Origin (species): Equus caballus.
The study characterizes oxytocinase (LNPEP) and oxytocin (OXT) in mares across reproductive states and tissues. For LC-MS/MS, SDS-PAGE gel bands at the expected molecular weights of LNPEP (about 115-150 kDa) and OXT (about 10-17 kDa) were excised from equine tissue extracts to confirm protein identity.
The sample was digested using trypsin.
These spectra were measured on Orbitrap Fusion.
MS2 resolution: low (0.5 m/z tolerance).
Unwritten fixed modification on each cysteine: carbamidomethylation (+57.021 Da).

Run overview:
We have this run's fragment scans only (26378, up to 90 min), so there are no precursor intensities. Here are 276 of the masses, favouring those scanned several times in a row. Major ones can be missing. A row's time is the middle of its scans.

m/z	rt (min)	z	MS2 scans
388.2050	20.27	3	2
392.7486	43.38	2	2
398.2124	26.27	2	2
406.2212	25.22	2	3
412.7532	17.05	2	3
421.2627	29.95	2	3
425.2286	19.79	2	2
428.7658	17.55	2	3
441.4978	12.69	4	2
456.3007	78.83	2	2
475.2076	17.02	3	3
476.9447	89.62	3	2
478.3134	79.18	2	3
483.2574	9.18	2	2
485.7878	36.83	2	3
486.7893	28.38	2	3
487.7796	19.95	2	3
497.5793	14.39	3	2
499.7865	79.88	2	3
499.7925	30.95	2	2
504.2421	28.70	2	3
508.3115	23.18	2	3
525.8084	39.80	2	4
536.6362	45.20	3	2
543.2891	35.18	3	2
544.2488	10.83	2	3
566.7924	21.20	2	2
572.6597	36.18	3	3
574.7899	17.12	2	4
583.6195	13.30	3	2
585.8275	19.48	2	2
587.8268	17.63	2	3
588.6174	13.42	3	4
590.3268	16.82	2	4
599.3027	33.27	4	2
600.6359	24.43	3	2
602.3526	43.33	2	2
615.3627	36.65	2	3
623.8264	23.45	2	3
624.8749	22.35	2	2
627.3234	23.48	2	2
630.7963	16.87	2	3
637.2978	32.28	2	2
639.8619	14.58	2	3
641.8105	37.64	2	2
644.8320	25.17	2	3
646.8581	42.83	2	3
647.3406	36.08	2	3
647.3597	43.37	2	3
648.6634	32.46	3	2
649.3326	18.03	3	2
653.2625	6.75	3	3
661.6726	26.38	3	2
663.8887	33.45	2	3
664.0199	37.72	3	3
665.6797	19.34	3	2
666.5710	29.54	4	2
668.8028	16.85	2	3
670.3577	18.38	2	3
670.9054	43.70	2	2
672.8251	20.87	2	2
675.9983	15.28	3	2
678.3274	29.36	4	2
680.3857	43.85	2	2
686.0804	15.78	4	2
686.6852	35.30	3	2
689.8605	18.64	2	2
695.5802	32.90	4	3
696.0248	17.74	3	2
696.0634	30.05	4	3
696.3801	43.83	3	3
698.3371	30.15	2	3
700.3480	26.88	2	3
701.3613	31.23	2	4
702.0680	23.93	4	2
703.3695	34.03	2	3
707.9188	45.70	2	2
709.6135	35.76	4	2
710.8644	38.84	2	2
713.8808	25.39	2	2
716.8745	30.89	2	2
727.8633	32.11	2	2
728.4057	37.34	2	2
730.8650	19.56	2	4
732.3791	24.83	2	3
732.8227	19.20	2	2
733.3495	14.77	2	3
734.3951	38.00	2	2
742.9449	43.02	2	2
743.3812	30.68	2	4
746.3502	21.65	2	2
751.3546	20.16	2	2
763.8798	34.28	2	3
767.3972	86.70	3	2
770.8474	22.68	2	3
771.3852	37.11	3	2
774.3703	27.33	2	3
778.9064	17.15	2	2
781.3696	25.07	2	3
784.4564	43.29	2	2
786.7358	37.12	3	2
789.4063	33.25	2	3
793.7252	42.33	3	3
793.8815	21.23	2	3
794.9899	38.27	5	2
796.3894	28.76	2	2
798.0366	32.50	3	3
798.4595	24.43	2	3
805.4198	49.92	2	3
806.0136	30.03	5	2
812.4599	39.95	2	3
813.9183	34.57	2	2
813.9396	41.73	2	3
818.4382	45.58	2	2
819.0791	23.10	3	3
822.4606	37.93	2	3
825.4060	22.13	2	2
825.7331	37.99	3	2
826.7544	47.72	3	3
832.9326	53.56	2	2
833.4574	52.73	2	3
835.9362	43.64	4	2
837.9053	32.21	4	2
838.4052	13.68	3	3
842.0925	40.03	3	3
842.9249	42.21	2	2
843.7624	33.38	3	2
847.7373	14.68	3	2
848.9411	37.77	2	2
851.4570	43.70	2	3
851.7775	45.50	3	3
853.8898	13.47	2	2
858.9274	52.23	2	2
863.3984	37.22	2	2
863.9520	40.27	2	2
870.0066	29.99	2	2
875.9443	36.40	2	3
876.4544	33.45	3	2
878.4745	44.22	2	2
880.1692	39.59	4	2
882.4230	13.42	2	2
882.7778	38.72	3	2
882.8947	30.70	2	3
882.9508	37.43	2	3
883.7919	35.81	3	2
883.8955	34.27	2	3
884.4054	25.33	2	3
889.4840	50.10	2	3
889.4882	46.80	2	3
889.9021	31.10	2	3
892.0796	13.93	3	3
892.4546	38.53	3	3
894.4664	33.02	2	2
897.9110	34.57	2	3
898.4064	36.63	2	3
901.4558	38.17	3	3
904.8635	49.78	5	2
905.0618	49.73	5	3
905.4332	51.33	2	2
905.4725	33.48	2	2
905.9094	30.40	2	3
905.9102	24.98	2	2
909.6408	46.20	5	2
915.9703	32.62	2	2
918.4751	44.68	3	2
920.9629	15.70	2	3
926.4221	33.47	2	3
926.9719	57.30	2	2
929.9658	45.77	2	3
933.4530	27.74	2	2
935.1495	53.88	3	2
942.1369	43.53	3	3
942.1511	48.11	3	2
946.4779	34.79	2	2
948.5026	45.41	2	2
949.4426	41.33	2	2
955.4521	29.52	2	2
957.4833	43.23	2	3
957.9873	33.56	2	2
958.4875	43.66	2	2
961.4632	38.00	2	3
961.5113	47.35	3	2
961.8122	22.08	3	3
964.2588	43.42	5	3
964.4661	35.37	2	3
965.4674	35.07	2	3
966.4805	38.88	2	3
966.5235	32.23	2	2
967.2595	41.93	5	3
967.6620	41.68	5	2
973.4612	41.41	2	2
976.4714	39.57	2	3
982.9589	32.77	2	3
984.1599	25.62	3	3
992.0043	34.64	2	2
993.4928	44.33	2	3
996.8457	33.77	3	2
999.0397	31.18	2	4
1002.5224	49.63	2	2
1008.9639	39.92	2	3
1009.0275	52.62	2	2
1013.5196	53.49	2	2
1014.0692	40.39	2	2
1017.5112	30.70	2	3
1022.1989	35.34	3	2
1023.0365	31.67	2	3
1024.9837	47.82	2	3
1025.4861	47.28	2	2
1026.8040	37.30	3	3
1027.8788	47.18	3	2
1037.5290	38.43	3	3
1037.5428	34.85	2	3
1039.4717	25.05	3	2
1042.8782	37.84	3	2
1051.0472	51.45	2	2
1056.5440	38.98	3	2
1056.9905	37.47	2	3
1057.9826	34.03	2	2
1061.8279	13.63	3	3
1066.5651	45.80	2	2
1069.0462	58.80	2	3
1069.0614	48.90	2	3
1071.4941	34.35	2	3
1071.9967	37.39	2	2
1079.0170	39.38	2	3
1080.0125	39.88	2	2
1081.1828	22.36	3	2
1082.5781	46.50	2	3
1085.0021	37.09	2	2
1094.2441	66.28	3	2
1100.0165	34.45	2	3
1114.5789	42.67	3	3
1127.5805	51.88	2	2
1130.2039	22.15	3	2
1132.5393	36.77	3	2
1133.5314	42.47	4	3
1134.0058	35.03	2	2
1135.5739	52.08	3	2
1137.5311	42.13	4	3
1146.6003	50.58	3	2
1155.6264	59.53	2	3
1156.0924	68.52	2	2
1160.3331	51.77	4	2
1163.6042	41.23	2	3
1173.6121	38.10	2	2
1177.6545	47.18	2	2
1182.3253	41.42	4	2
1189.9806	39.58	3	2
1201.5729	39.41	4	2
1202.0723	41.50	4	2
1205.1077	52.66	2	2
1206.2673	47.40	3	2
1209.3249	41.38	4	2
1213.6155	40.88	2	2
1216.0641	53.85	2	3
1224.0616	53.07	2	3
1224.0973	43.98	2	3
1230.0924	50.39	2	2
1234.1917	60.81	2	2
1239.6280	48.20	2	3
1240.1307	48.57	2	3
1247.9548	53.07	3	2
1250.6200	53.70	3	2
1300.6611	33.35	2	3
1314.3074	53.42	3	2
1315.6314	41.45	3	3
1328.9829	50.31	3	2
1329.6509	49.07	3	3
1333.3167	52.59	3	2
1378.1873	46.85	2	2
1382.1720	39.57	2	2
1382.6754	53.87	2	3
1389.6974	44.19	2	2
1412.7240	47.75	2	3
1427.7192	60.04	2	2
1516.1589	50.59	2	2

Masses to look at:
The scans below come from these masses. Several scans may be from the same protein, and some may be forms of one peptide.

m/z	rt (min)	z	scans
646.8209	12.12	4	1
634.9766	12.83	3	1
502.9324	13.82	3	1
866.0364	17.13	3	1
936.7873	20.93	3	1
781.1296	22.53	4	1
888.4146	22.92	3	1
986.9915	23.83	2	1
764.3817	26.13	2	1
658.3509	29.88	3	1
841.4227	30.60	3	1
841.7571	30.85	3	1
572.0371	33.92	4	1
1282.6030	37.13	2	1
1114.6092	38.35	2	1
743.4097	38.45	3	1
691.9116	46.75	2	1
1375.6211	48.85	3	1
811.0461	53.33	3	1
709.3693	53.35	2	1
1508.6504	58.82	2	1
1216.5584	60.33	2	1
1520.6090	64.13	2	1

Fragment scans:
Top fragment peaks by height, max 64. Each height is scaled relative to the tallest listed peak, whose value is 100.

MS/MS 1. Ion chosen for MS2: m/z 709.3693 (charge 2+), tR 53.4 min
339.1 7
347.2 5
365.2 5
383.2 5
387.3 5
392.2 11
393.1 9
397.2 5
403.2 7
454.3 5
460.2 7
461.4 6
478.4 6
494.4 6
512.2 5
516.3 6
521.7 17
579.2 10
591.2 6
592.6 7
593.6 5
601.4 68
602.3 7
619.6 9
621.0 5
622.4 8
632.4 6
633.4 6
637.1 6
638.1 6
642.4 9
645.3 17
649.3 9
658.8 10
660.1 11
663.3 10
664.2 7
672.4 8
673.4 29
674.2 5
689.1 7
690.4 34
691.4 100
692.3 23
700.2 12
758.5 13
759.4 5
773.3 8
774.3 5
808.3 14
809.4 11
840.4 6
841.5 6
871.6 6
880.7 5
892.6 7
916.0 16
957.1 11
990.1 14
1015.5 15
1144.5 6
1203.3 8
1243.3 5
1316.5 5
Peptide call: SEWGSLLEELVR (99%)
Source protein: ATP-dependent 6-phosphofructokinase (PFKL, A0A9L0S0F5)
Fragment assignments:
- y3+, 387.3
- b3+, 403.2
- b4+, 460.2
- y4+, 516.3
- y10++, 601.4
- b6-H2O+, 642.4
- y5+, 645.3
- b6+, 660.1
- parent-H2O++, 700.2
- y6+, 758.5
- y6+ isotope, 759.4
- b7+, 773.3
- b7+ isotope, 774.3
- y7+, 871.6
- y9+, 1015.5
- b10+, 1144.5

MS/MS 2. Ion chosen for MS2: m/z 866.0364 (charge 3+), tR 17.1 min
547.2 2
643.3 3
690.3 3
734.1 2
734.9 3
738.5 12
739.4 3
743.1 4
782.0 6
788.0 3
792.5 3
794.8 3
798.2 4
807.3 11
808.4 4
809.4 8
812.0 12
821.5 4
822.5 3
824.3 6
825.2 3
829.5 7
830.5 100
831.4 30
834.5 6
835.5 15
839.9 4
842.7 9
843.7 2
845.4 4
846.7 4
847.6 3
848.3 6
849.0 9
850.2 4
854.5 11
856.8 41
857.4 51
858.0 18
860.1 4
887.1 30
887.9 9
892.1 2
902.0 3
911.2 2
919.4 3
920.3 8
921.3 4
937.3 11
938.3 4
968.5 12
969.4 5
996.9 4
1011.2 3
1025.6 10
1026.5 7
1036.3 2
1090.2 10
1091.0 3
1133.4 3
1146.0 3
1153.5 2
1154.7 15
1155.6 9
Peptide call: CQEENYLPSPCQSGQKPCGSGGR (90%)
Source protein: Oxytocin-neurophysin 1 (OXT, P01176) (or a close relative)
Fragment assignments:
- b4+, 547.2
- y14++, 738.5
- y15++, 782.0
- b6-NH3+, 807.3
- b6-NH3+ isotope, 808.4
- b6+, 824.3
- b6+ isotope, 825.2
- y16++, 830.5
- y17++, 887.1
- b7+, 937.3
- b7+ isotope, 938.3
- y18++, 968.5
- y19++, 1025.6
- y20++, 1090.2
- y21++ or b20++, 1154.7

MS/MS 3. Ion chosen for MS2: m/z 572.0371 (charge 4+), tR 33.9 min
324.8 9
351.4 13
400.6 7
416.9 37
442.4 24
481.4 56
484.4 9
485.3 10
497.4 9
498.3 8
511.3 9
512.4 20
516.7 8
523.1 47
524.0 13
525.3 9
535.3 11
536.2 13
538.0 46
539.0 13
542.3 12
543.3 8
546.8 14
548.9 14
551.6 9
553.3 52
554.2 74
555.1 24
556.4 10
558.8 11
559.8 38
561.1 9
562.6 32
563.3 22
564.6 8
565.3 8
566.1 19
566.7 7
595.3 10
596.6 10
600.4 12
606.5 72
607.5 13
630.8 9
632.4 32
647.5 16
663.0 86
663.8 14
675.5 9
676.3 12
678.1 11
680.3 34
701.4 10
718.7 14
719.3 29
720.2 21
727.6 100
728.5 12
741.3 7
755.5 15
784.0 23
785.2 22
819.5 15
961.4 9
Peptide call: RPCFSALELDEGYVPKEFK (99%)
Source protein: Albumin (ALB, P35747)
Fragment assignments:
- b5++ or y5++, 324.8
- b7++, 416.9
- b8++, 481.4
- y13+++, 523.1
- b9++, 538.0
- y9++, 548.9
- b10++, 595.3
- y10++, 606.5
- y11++, 663.0
- b6+, 719.3
- y12++, 727.6
- y13++, 784.0
- b14++ or y14++, 819.5
- b8+, 961.4

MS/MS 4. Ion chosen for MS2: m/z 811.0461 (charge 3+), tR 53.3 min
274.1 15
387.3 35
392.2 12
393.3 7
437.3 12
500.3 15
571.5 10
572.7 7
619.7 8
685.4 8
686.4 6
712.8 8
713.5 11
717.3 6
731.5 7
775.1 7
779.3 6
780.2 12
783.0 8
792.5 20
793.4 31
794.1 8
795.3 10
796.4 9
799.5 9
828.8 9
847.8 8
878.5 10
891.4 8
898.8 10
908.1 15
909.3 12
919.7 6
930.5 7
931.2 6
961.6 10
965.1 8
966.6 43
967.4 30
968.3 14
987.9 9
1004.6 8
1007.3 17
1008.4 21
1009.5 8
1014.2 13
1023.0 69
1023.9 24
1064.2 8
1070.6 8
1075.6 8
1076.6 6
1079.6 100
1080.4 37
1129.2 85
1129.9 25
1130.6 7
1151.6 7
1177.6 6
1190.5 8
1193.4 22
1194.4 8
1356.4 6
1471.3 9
Peptide call: NCDLFEEVGEYDFQNALIVR (99%)
Source protein: Albumin (ALB, P35747)
Fragment assignments:
- y2+, 274.1
- y3+, 387.3
- y4+, 500.3
- y10++, 619.7
- y6+, 685.4
- y12++, 712.8
- b6+, 779.3
- y7-H2O+, 795.3
- y15++, 891.4
- y16++, 965.1
- b16++, 966.6
- b8+, 1007.3
- b17++, 1023.0
- b18-H2O++ or y18-NH3++, 1070.6
- y9+, 1075.6
- y9+ isotope, 1076.6
- b19++, 1129.2
- b10+, 1193.4
- b10+ isotope, 1194.4
- b11+, 1356.4

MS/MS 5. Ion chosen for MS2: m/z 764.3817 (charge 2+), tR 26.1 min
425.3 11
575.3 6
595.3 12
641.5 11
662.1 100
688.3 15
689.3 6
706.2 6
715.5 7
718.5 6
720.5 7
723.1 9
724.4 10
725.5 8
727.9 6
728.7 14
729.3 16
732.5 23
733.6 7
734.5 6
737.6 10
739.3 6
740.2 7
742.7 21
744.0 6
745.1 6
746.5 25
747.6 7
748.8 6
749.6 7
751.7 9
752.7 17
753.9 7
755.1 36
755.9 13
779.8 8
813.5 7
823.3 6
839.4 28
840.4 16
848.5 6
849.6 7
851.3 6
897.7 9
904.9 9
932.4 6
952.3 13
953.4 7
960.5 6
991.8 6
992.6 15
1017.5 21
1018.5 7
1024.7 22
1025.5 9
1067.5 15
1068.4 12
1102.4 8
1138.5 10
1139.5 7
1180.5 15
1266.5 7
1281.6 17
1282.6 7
Peptide call: M[+15.9949]VTYGM[+15.9949]ANLLTGPK (90%)
Source protein: Synaptic vesicle membrane protein VAT-1 homolog (VAT1, F6XC16)
Fragment assignments:
- y12++, 641.5
- y7-H2O+, 724.4
- parent-H2O++, 755.1
- y8+, 813.5
- y9+, 960.5
- y10+, 1017.5
- y10+ isotope, 1018.5
- y11+, 1180.5
- b12-H2O+, 1266.5
- y12+, 1281.6
- y12+ isotope, 1282.6

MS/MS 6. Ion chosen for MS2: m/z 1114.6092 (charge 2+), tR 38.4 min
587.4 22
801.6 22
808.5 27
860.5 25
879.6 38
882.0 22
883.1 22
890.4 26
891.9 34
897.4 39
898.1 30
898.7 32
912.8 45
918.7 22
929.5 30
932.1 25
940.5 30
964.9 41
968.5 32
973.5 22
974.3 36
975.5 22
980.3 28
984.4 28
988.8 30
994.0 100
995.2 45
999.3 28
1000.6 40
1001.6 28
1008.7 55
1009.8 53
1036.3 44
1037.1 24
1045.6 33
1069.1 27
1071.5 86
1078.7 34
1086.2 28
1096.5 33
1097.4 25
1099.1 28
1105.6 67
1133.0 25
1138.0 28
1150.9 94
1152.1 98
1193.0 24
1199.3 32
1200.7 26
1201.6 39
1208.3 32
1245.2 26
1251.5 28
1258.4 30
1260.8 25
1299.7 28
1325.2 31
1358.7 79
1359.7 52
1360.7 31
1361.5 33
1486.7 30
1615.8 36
Peptide call: AVLTIDEKGTEAAGATIVEAIR (99%)
Source protein: Serpin family A member 1 (SERPINA1, F7CYP1)
Fragment assignments:
- y5+, 587.4
- y7+, 801.6
- y16++, 808.5
- y9+, 929.5
- y10+, 1000.6
- y10+ isotope, 1001.6
- y11+, 1071.5
- parent-H2O++, 1105.6
- y12+, 1200.7
- b13+, 1299.7
- y14+, 1358.7
- y14+ isotope, 1359.7
- y15+, 1486.7
- y16+, 1615.8

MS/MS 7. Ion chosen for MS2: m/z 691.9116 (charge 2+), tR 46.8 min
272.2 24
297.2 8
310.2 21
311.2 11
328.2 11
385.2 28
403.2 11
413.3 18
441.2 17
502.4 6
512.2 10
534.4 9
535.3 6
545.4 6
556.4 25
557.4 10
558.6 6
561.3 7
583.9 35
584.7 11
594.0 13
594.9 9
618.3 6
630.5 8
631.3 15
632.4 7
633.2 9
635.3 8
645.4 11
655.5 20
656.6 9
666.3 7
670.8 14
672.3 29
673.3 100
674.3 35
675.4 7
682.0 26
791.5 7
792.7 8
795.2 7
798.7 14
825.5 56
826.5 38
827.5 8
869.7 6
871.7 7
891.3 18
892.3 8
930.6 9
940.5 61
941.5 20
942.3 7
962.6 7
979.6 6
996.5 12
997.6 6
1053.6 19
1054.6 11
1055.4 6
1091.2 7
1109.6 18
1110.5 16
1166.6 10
Peptide call: unidentified

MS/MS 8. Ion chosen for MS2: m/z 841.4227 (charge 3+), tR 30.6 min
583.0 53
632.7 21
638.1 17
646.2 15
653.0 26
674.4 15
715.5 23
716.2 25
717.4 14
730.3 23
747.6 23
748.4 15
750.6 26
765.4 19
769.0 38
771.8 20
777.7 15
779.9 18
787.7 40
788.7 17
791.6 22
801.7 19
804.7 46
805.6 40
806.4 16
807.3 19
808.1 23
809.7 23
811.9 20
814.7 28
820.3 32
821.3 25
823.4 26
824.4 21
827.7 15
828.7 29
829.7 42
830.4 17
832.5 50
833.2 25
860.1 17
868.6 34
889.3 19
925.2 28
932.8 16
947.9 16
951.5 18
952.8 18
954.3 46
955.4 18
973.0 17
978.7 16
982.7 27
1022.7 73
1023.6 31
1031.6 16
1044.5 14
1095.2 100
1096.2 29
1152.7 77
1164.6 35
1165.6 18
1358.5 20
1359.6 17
Peptide call: AM[+15.9949]DPQDLQNTEVPIATTANLVHK (90%)
Source protein: RAB3 GTPase activating non-catalytic protein subunit 2 (RAB3GAP2, F7DAH6)
Fragment assignments:
- y11++, 583.0
- y12++, 632.7
- b6+, 674.4
- y14++, 747.6
- y7-NH3+, 765.4
- y21+++, 769.0
- y15++, 804.7
- b15++, 820.3
- y16++, 868.6
- y17++, 925.2
- y9+, 954.3
- y9+ isotope, 955.4
- y18++, 982.7
- y20++, 1095.2
- y21++, 1152.7
- y11+, 1164.6
- y11+ isotope, 1165.6
- b12+, 1358.5
- b12+ isotope, 1359.6

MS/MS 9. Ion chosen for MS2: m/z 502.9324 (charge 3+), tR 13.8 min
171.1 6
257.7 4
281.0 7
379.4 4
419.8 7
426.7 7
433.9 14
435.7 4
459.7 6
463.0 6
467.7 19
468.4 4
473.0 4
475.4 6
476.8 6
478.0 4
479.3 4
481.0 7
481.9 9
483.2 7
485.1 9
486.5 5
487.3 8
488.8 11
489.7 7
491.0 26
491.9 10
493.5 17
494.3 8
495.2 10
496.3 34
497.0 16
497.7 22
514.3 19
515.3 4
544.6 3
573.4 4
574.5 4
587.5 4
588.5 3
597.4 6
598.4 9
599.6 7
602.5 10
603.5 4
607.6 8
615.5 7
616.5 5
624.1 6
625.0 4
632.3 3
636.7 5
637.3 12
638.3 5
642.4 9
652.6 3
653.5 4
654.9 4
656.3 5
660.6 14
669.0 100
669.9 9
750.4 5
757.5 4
Peptide call: AVDKTNQLM[+15.9949]ETLK (98%)
Source protein: Golgin B1 (GOLGB1, A0A3Q2HZS8)
Fragment assignments:
- b2+, 171.1
- a5+, 487.3
- y10-H2O++, 602.5
- y5+, 637.3
- y5+ isotope, 638.3
- y11++, 669.0
- y6+, 750.4
- b7+, 757.5

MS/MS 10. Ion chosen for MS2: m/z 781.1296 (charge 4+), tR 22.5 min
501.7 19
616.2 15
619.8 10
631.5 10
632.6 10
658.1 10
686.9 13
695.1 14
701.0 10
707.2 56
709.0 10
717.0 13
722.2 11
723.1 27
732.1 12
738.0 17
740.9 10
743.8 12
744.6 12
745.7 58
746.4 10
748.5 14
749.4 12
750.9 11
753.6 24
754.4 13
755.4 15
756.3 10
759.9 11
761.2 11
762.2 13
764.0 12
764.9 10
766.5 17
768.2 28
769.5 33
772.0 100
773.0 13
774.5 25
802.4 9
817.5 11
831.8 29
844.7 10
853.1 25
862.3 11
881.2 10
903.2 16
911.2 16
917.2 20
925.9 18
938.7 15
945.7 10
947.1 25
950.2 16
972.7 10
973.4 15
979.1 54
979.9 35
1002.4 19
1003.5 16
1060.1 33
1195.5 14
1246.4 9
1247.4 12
Peptide call: GKWEKPFEPESTTEQDFHVDEKTTVR picked at isotope +1 (99%)
Source protein: Serpin family A member 1 (SERPINA1, F7CYP1)
Fragment assignments:
- b8++, 501.7
- y18+++, 707.2
- b12++, 709.0
- y13++, 802.4
- y14++, 853.1
- b16++, 945.7
- y16++, 947.1
- y24+++, 979.1
- b8+, 1002.4
- b8+ isotope, 1003.5
- y18++, 1060.1

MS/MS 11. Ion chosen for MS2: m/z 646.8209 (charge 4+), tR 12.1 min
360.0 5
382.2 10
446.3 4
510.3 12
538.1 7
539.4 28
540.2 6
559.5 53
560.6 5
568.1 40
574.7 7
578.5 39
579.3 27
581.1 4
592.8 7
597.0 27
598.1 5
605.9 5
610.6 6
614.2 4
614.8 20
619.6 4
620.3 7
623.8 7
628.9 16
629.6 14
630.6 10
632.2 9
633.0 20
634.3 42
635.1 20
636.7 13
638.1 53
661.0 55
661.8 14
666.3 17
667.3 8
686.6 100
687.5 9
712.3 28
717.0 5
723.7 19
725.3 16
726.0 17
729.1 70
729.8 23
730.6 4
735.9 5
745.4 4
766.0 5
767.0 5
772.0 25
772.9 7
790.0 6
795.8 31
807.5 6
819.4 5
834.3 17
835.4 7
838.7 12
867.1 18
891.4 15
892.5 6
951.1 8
Peptide call: EAAQQRPAGPEEGEGPAQRPQQPR (99%)
Source protein: Golgi integral membrane protein 4 (GOLIM4, F6YLI8)
Fragment assignments:
- b4-H2O+ or y3-H2O+, 382.2
- y4-H2O+ or b5-H2O+, 510.3
- y9++, 539.4
- y15+++, 559.5
- y10++ or b11++, 568.1
- y16+++, 578.5
- b12++, 633.0
- y18+++, 634.3
- y12++, 661.0
- b6-H2O+, 666.3
- y19+++ or b20+++, 686.6
- y13++, 725.3
- b14++, 726.0
- y20+++ or b21+++, 729.1
- y21+++ or b22+++, 772.0
- y22+++, 795.8
- b8-H2O+, 834.3
- y15++ or b17++, 838.7
- y16++, 867.1
- b9-H2O+ or y7-H2O+, 891.4
- y18++, 951.1

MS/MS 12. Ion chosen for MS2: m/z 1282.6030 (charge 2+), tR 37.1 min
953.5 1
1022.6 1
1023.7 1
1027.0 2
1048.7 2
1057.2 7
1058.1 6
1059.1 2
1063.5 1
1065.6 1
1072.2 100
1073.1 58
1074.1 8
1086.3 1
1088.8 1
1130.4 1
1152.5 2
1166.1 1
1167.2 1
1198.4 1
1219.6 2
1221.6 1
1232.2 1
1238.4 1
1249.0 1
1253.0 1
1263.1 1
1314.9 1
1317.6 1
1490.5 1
Peptide call: none found

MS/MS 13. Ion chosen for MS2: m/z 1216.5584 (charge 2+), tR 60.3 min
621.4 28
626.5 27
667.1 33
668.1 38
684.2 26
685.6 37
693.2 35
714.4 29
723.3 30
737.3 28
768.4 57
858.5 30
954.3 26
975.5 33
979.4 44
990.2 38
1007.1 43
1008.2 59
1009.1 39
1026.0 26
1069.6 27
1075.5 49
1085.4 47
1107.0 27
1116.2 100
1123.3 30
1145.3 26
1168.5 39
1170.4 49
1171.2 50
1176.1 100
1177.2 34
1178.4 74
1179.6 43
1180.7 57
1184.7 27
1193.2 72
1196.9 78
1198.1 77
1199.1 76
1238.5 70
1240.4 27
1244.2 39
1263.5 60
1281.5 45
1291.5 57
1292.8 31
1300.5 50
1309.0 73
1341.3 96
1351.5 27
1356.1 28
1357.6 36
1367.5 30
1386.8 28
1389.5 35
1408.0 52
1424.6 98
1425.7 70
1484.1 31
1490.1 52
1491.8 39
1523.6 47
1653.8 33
Peptide call: no confident match

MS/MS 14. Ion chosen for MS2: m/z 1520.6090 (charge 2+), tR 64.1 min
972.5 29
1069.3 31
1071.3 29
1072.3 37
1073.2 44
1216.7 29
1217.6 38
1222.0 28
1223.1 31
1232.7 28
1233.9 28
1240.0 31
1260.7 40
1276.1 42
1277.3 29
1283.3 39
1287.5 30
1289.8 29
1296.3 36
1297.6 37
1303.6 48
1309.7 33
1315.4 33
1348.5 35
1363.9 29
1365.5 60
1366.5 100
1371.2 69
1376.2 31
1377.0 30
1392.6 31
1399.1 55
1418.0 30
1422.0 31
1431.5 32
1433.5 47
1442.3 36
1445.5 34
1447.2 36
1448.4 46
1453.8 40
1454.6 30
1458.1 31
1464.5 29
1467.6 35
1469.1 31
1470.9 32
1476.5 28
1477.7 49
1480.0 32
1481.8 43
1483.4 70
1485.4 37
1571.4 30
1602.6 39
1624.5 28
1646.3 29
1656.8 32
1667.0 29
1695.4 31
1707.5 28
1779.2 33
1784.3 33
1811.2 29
Peptide call: unknown

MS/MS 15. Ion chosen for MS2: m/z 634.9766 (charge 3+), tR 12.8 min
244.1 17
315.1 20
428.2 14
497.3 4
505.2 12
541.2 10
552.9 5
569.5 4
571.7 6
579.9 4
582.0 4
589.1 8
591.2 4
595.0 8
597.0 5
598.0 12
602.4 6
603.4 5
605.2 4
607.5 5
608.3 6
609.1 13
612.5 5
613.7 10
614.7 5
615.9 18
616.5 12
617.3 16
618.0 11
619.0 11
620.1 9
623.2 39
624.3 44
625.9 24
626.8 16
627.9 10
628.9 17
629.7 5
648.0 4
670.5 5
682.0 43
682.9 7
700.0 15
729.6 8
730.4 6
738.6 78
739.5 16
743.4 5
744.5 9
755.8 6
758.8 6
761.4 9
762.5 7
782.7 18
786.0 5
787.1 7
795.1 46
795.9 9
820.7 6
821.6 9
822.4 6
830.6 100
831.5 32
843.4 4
Peptide call: DQALLEEQSKQQSNER (99%)
Source protein: F-actin cross-linking protein (ACTN4, A0A3Q2I5S8)
Fragment assignments:
- b2+, 244.1
- b3+, 315.1
- b4+, 428.2
- y4+, 505.2
- b5+, 541.2
- y9++, 552.9
- b10++, 571.7
- y10++, 617.3
- b6+, 670.5
- y11++, 682.0
- b12++, 700.0
- y12++, 738.6
- y6+, 761.4
- y13++, 795.1
- y14++, 830.6

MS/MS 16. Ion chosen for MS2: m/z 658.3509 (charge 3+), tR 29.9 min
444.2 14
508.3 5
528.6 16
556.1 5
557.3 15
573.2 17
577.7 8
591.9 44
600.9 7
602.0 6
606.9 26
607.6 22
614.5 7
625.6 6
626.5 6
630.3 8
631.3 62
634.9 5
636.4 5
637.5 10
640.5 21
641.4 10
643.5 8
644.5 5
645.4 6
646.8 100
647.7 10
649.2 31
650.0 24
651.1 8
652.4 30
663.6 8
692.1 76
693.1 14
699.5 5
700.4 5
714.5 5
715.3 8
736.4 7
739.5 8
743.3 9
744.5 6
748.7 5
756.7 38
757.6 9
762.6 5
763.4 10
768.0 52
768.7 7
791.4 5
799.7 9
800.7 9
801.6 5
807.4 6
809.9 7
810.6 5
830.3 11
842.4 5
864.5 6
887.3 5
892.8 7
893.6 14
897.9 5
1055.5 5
Peptide call: EANM[+15.9949]EGIVTIVGLKPETR (99%)
Source protein: Neural cell adhesion molecule 1 (NCAM1, F7E1B4)
Fragment assignments:
- b4-H2O+, 444.2
- y10++, 557.3
- b5-H2O+, 573.2
- y16+++, 591.9
- y11++ or b12-H2O++, 606.9
- parent-H2O+++, 652.4
- y13++, 692.1
- b14++, 736.4
- y6+ or b7-H2O+, 743.3
- y14++, 756.7
- y7+, 800.7
- y7+ isotope, 801.6
- y15++, 830.3
- b8-H2O+, 842.4

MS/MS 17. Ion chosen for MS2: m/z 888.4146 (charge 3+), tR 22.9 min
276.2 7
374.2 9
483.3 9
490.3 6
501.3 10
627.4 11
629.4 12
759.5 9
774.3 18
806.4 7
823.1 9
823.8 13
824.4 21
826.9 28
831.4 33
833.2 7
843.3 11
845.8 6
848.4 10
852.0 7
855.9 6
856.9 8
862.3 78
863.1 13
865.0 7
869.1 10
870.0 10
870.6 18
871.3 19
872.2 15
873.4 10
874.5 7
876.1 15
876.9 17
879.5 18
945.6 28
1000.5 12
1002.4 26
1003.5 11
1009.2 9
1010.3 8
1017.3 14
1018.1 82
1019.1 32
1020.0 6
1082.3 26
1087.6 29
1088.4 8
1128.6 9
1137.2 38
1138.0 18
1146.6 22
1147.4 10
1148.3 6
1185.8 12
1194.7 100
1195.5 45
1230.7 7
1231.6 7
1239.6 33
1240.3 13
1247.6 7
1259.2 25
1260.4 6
Peptide call: GKWEKPFEPESTTEQDFHVDEK (99%)
Source protein: Serpin family A member 1 (SERPINA1, F7CYP1)
Fragment assignments:
- y2+, 276.2
- b4-H2O+, 483.3
- y4+, 490.3
- b4+, 501.3
- y5+, 627.4
- b5+, 629.4
- b13++, 759.5
- y6+, 774.3
- b14++, 823.8
- y20+++, 826.9
- y14++, 831.4
- y7-H2O+, 871.3
- b16++, 945.6
- b8+, 1002.4
- b8+ isotope, 1003.5
- y8+, 1017.3
- y17++, 1018.1
- y18++, 1082.3
- b18++, 1087.6
- b19++, 1137.2
- y9+ or y19++, 1146.6
- b20++, 1194.7
- y20++, 1239.6
- y10+, 1247.6
- b21++, 1259.2

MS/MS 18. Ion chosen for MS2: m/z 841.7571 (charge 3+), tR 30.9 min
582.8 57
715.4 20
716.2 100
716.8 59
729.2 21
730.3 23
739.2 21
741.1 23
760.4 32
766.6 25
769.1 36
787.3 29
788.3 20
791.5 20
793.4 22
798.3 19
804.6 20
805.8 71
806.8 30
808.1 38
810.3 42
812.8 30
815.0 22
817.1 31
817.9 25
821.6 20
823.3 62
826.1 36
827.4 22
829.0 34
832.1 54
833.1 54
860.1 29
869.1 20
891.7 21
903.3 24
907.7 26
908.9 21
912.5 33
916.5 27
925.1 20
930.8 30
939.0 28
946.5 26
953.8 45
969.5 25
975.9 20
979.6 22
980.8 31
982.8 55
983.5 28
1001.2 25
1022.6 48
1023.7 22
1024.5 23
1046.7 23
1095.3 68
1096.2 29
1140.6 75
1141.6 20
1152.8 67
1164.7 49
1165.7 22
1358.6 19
Peptide call: AM[+15.9949]DPQDLQNTEVPIATTANLVHK picked at isotope +1 (90%)
Source protein: RAB3 GTPase activating non-catalytic protein subunit 2 (RAB3GAP2, F7DAH6)
Fragment assignments:
- y11++, 582.8
- b7+, 787.3
- y15++, 804.6
- b17-H2O++, 912.5
- y17++, 925.1
- y18++, 982.8
- y19++, 1046.7
- y20++, 1095.3
- y21++, 1152.8
- y11+, 1164.7
- y11+ isotope, 1165.7
- b12+, 1358.6

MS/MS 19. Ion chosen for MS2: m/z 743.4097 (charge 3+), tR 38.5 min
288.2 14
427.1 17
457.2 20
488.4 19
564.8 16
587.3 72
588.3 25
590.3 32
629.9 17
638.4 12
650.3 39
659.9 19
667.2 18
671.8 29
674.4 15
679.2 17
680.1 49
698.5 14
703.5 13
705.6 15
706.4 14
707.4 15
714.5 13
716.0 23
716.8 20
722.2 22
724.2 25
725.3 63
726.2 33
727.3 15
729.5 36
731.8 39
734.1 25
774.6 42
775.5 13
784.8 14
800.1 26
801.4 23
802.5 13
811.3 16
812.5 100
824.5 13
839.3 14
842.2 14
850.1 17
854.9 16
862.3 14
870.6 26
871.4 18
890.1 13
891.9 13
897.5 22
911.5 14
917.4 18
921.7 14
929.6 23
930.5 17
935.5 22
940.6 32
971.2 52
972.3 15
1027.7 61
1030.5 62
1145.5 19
Same neutral mass as scan 6, in a different charge state and at about the same time. Recurring here: scan 6's y5+, y7+ and y9+.
Peptide call: AVLTIDEKGTEAAGATIVEAIR (90%)
Source protein: Serpin family A member 1 (SERPINA1, F7CYP1)
Fragment assignments:
- y2+, 288.2
- y4+, 488.4
- y5+, 587.3
- y5+ isotope, 588.3
- b13++, 650.3
- y14++, 680.1
- b15++, 714.5
- y7+, 801.4
- y7+ isotope, 802.5
- b17-H2O++, 812.5
- y9-H2O+, 911.5
- y9+, 929.6
- y9+ isotope, 930.5
- b19++, 935.5
- b20++, 971.2
- b21++, 1027.7

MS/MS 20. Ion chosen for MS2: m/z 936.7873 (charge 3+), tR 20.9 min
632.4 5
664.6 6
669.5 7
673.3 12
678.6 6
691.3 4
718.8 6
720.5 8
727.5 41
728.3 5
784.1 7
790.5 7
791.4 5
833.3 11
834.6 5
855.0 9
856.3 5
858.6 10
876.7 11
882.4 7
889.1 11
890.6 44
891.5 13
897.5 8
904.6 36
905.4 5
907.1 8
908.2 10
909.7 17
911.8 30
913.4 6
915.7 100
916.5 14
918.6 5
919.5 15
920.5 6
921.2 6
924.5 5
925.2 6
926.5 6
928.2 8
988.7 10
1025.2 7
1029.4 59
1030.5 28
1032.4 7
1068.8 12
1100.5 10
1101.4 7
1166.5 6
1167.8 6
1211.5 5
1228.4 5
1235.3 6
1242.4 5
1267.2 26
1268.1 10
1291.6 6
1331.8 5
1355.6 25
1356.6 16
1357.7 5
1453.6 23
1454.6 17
Peptide call: [+42.0106]-M[+15.9949]EEGGRDKAPLLPQQAPATSPGGADEK (99%)
Source protein: 26S proteasome non-ATPase regulatory subunit 2 (PSMD2, F6UQI3)
Fragment assignments:
- y7+, 673.3
- y15++, 727.5
- b7+, 833.3
- b15++, 855.0
- y18++, 889.1
- b16++, 890.6
- y19++, 924.5
- y20++, 988.7
- b19++, 1025.2
- y11+, 1029.4
- y11+ isotope, 1030.5
- b9+, 1032.4
- b20++, 1068.8
- y12+, 1100.5
- y13-NH3+, 1211.5
- b25++, 1267.2
- b26++, 1331.8
- b12+, 1355.6
- y15+, 1453.6
- y15+ isotope, 1454.6

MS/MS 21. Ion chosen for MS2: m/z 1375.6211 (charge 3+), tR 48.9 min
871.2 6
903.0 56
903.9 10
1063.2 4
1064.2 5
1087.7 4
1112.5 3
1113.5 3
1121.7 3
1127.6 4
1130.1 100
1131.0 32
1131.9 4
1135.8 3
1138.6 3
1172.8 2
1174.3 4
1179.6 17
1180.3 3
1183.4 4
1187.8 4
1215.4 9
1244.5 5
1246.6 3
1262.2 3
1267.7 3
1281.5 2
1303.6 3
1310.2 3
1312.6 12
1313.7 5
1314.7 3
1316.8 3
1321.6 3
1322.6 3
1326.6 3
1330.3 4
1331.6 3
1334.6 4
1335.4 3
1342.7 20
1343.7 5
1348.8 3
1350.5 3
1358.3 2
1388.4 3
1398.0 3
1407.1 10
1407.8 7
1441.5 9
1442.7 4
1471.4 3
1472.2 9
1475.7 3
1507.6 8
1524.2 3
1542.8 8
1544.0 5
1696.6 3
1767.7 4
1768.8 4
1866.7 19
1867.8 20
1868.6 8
Peptide call: LGLGIDEDEVAAEEPSAAVPDEIPPLEGDEDASRM[+15.9949]EEVD (60%)
Source protein: Heat shock protein HSP 90-beta (HSP90AB1, Q9GKX8), if the peptide is right
Fragment assignments:
- y16++, 903.0
- b11+, 1112.5
- b11+ isotope, 1113.5
- y20++, 1130.1
- y21++, 1179.6
- b12+, 1183.4
- y22++, 1215.4
- b13+, 1312.6
- b13+ isotope, 1313.7
- y25++, 1342.7
- y26++, 1407.1
- b14+, 1441.5
- b14+ isotope, 1442.7
- y28++, 1507.6
- y29++, 1542.8
- b17+, 1696.6
- b18+, 1767.7
- b18+ isotope, 1768.8
- b19+, 1866.7
- b19+ isotope, 1867.8

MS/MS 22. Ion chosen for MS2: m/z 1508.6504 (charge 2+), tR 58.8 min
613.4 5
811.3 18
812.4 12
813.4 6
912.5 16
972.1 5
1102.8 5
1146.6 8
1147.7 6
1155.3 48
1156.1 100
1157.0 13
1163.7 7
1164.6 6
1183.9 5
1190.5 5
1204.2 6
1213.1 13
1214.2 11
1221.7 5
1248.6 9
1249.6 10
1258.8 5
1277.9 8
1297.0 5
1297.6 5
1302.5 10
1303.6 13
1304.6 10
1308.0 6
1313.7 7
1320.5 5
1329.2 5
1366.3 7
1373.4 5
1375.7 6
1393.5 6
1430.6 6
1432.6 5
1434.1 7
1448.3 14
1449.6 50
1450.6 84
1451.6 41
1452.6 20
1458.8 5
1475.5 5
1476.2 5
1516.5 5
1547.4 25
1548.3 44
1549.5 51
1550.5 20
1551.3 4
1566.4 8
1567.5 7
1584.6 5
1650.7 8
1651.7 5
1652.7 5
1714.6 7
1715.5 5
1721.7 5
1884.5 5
Peptide call: CCAEADPPACYATVFDQ[+0.9840]FTPLVEEPK (75%)
Source protein: a variant or close relative of Albumin (ALB, P35747), if the peptide is right
Fragment assignments:
- y7+, 811.3
- y7+ isotope, 812.4
- y8+, 912.5
- b9+, 972.1
- y20-H2O++, 1146.6
- y20++, 1155.3
- y21++, 1213.1
- y22++, 1248.6
- y11+, 1303.6
- y11+ isotope, 1304.6
- b12+, 1366.3
- y12-H2O+, 1432.6
- b13-H2O+, 1449.6
- y12+, 1450.6
- y12+ isotope, 1451.6
- b14-H2O+, 1548.3
- y13+, 1549.5
- y13+ isotope, 1550.5
- b14+, 1566.4
- b14+ isotope, 1567.5
- y14+, 1650.7
- y14+ isotope, 1651.7
- y15+, 1721.7

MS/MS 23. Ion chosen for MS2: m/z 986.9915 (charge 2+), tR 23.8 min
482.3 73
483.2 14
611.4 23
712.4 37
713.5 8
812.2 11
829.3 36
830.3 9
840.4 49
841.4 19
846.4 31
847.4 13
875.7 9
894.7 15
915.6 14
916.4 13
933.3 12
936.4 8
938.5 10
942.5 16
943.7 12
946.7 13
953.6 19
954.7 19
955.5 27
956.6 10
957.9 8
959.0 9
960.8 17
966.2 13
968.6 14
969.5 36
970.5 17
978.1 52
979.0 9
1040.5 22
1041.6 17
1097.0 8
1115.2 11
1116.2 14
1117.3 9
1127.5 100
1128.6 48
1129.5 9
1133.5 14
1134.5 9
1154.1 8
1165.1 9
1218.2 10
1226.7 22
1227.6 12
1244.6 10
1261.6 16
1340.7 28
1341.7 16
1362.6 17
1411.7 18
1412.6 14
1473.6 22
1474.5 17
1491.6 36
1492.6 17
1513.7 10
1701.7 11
Peptide call: ANM[+15.9949]QTANVSSLQTEPLPR (99%)
Source protein: RAB3 GTPase activating non-catalytic protein subunit 2 (RAB3GAP2, F7DAH6)
Fragment assignments:
- y4+, 482.3
- y4+ isotope, 483.2
- y5+, 611.4
- y6+, 712.4
- y6+ isotope, 713.5
- b8-NH3+, 829.3
- b8-NH3+ isotope, 830.3
- y7+, 840.4
- y7+ isotope, 841.4
- b8+, 846.4
- b8+ isotope, 847.4
- y16++, 894.7
- b9-NH3+, 916.4
- b9+, 933.3
- y8-NH3+, 936.4
- y8+, 953.6
- parent-H2O++, 978.1
- y9+, 1040.5
- y9+ isotope, 1041.6
- y10+, 1127.5
- y10+ isotope, 1128.6
- b11+, 1133.5
- b11+ isotope, 1134.5
- y11+, 1226.7
- y11+ isotope, 1227.6
- b12+, 1261.6
- y12+, 1340.7
- y12+ isotope, 1341.7
- b13+, 1362.6
- y13+, 1411.7
- y13+ isotope, 1412.6
- b14-H2O+, 1473.6
- b14-H2O+ isotope, 1474.5
- b14+, 1491.6
- b14+ isotope, 1492.6
- b16+, 1701.7

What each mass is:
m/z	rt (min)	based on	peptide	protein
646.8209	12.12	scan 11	EAAQQRPAGPEEGEGPAQRPQQPR	GOLIM4
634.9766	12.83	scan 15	DQALLEEQSKQQSNER	ACTN4
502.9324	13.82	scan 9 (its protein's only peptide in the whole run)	AVDKTNQLM[+15.9949]ETLK	GOLGB1 (rests on one peptide)
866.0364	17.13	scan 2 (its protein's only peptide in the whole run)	CQEENYLPSPCQSGQKPCGSGGR	OXT (or a close relative) (rests on one peptide)
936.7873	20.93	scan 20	[+42.0106]-M[+15.9949]EEGGRDKAPLLPQQAPATSPGGADEK	PSMD2
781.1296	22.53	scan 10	GKWEKPFEPESTTEQDFHVDEKTTVR picked at isotope +1	SERPINA1
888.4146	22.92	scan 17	GKWEKPFEPESTTEQDFHVDEK	SERPINA1
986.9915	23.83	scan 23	ANM[+15.9949]QTANVSSLQTEPLPR	RAB3GAP2
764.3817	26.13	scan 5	M[+15.9949]VTYGM[+15.9949]ANLLTGPK	VAT1
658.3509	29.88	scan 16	EANM[+15.9949]EGIVTIVGLKPETR	NCAM1
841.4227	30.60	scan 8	AM[+15.9949]DPQDLQNTEVPIATTANLVHK	RAB3GAP2
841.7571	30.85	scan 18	AM[+15.9949]DPQDLQNTEVPIATTANLVHK picked at isotope +1	RAB3GAP2
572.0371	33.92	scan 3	RPCFSALELDEGYVPKEFK	ALB
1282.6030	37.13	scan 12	no label	-
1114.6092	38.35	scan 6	AVLTIDEKGTEAAGATIVEAIR	SERPINA1
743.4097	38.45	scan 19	AVLTIDEKGTEAAGATIVEAIR	SERPINA1
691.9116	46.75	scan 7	no label	-
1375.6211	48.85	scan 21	LGLGIDEDEVAAEEPSAAVPDEIPPLEGDEDASRM[+15.9949]EEVD (uncertain)	HSP90AB1, if the peptide is right
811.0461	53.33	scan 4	NCDLFEEVGEYDFQNALIVR	ALB
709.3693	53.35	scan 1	SEWGSLLEELVR	PFKL
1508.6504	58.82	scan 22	CCAEADPPACYATVFDQ[+0.9840]FTPLVEEPK (uncertain)	a variant or close relative of ALB, if the peptide is right
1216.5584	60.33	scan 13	no label	-
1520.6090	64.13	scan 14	no label	-

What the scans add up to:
- Scans 3 and 4: 2 peptides of Albumin (ALB, P35747). These scans cover residues 414-433 and 508-526 of its 607 residues. Scan 22 may belong here too.
- Scans 6, 10, 17 and 19: 3 peptides of Serpin family A member 1 (SERPINA1, F7CYP1). These scans cover residues 219-244 and 363-384 of its 421 residues.
- Scans 8, 18 and 23: 2 peptides of RAB3 GTPase activating non-catalytic protein subunit 2 (RAB3GAP2, F7DAH6). These scans cover residues 907-924 and 1329-1351 of its 1381 residues.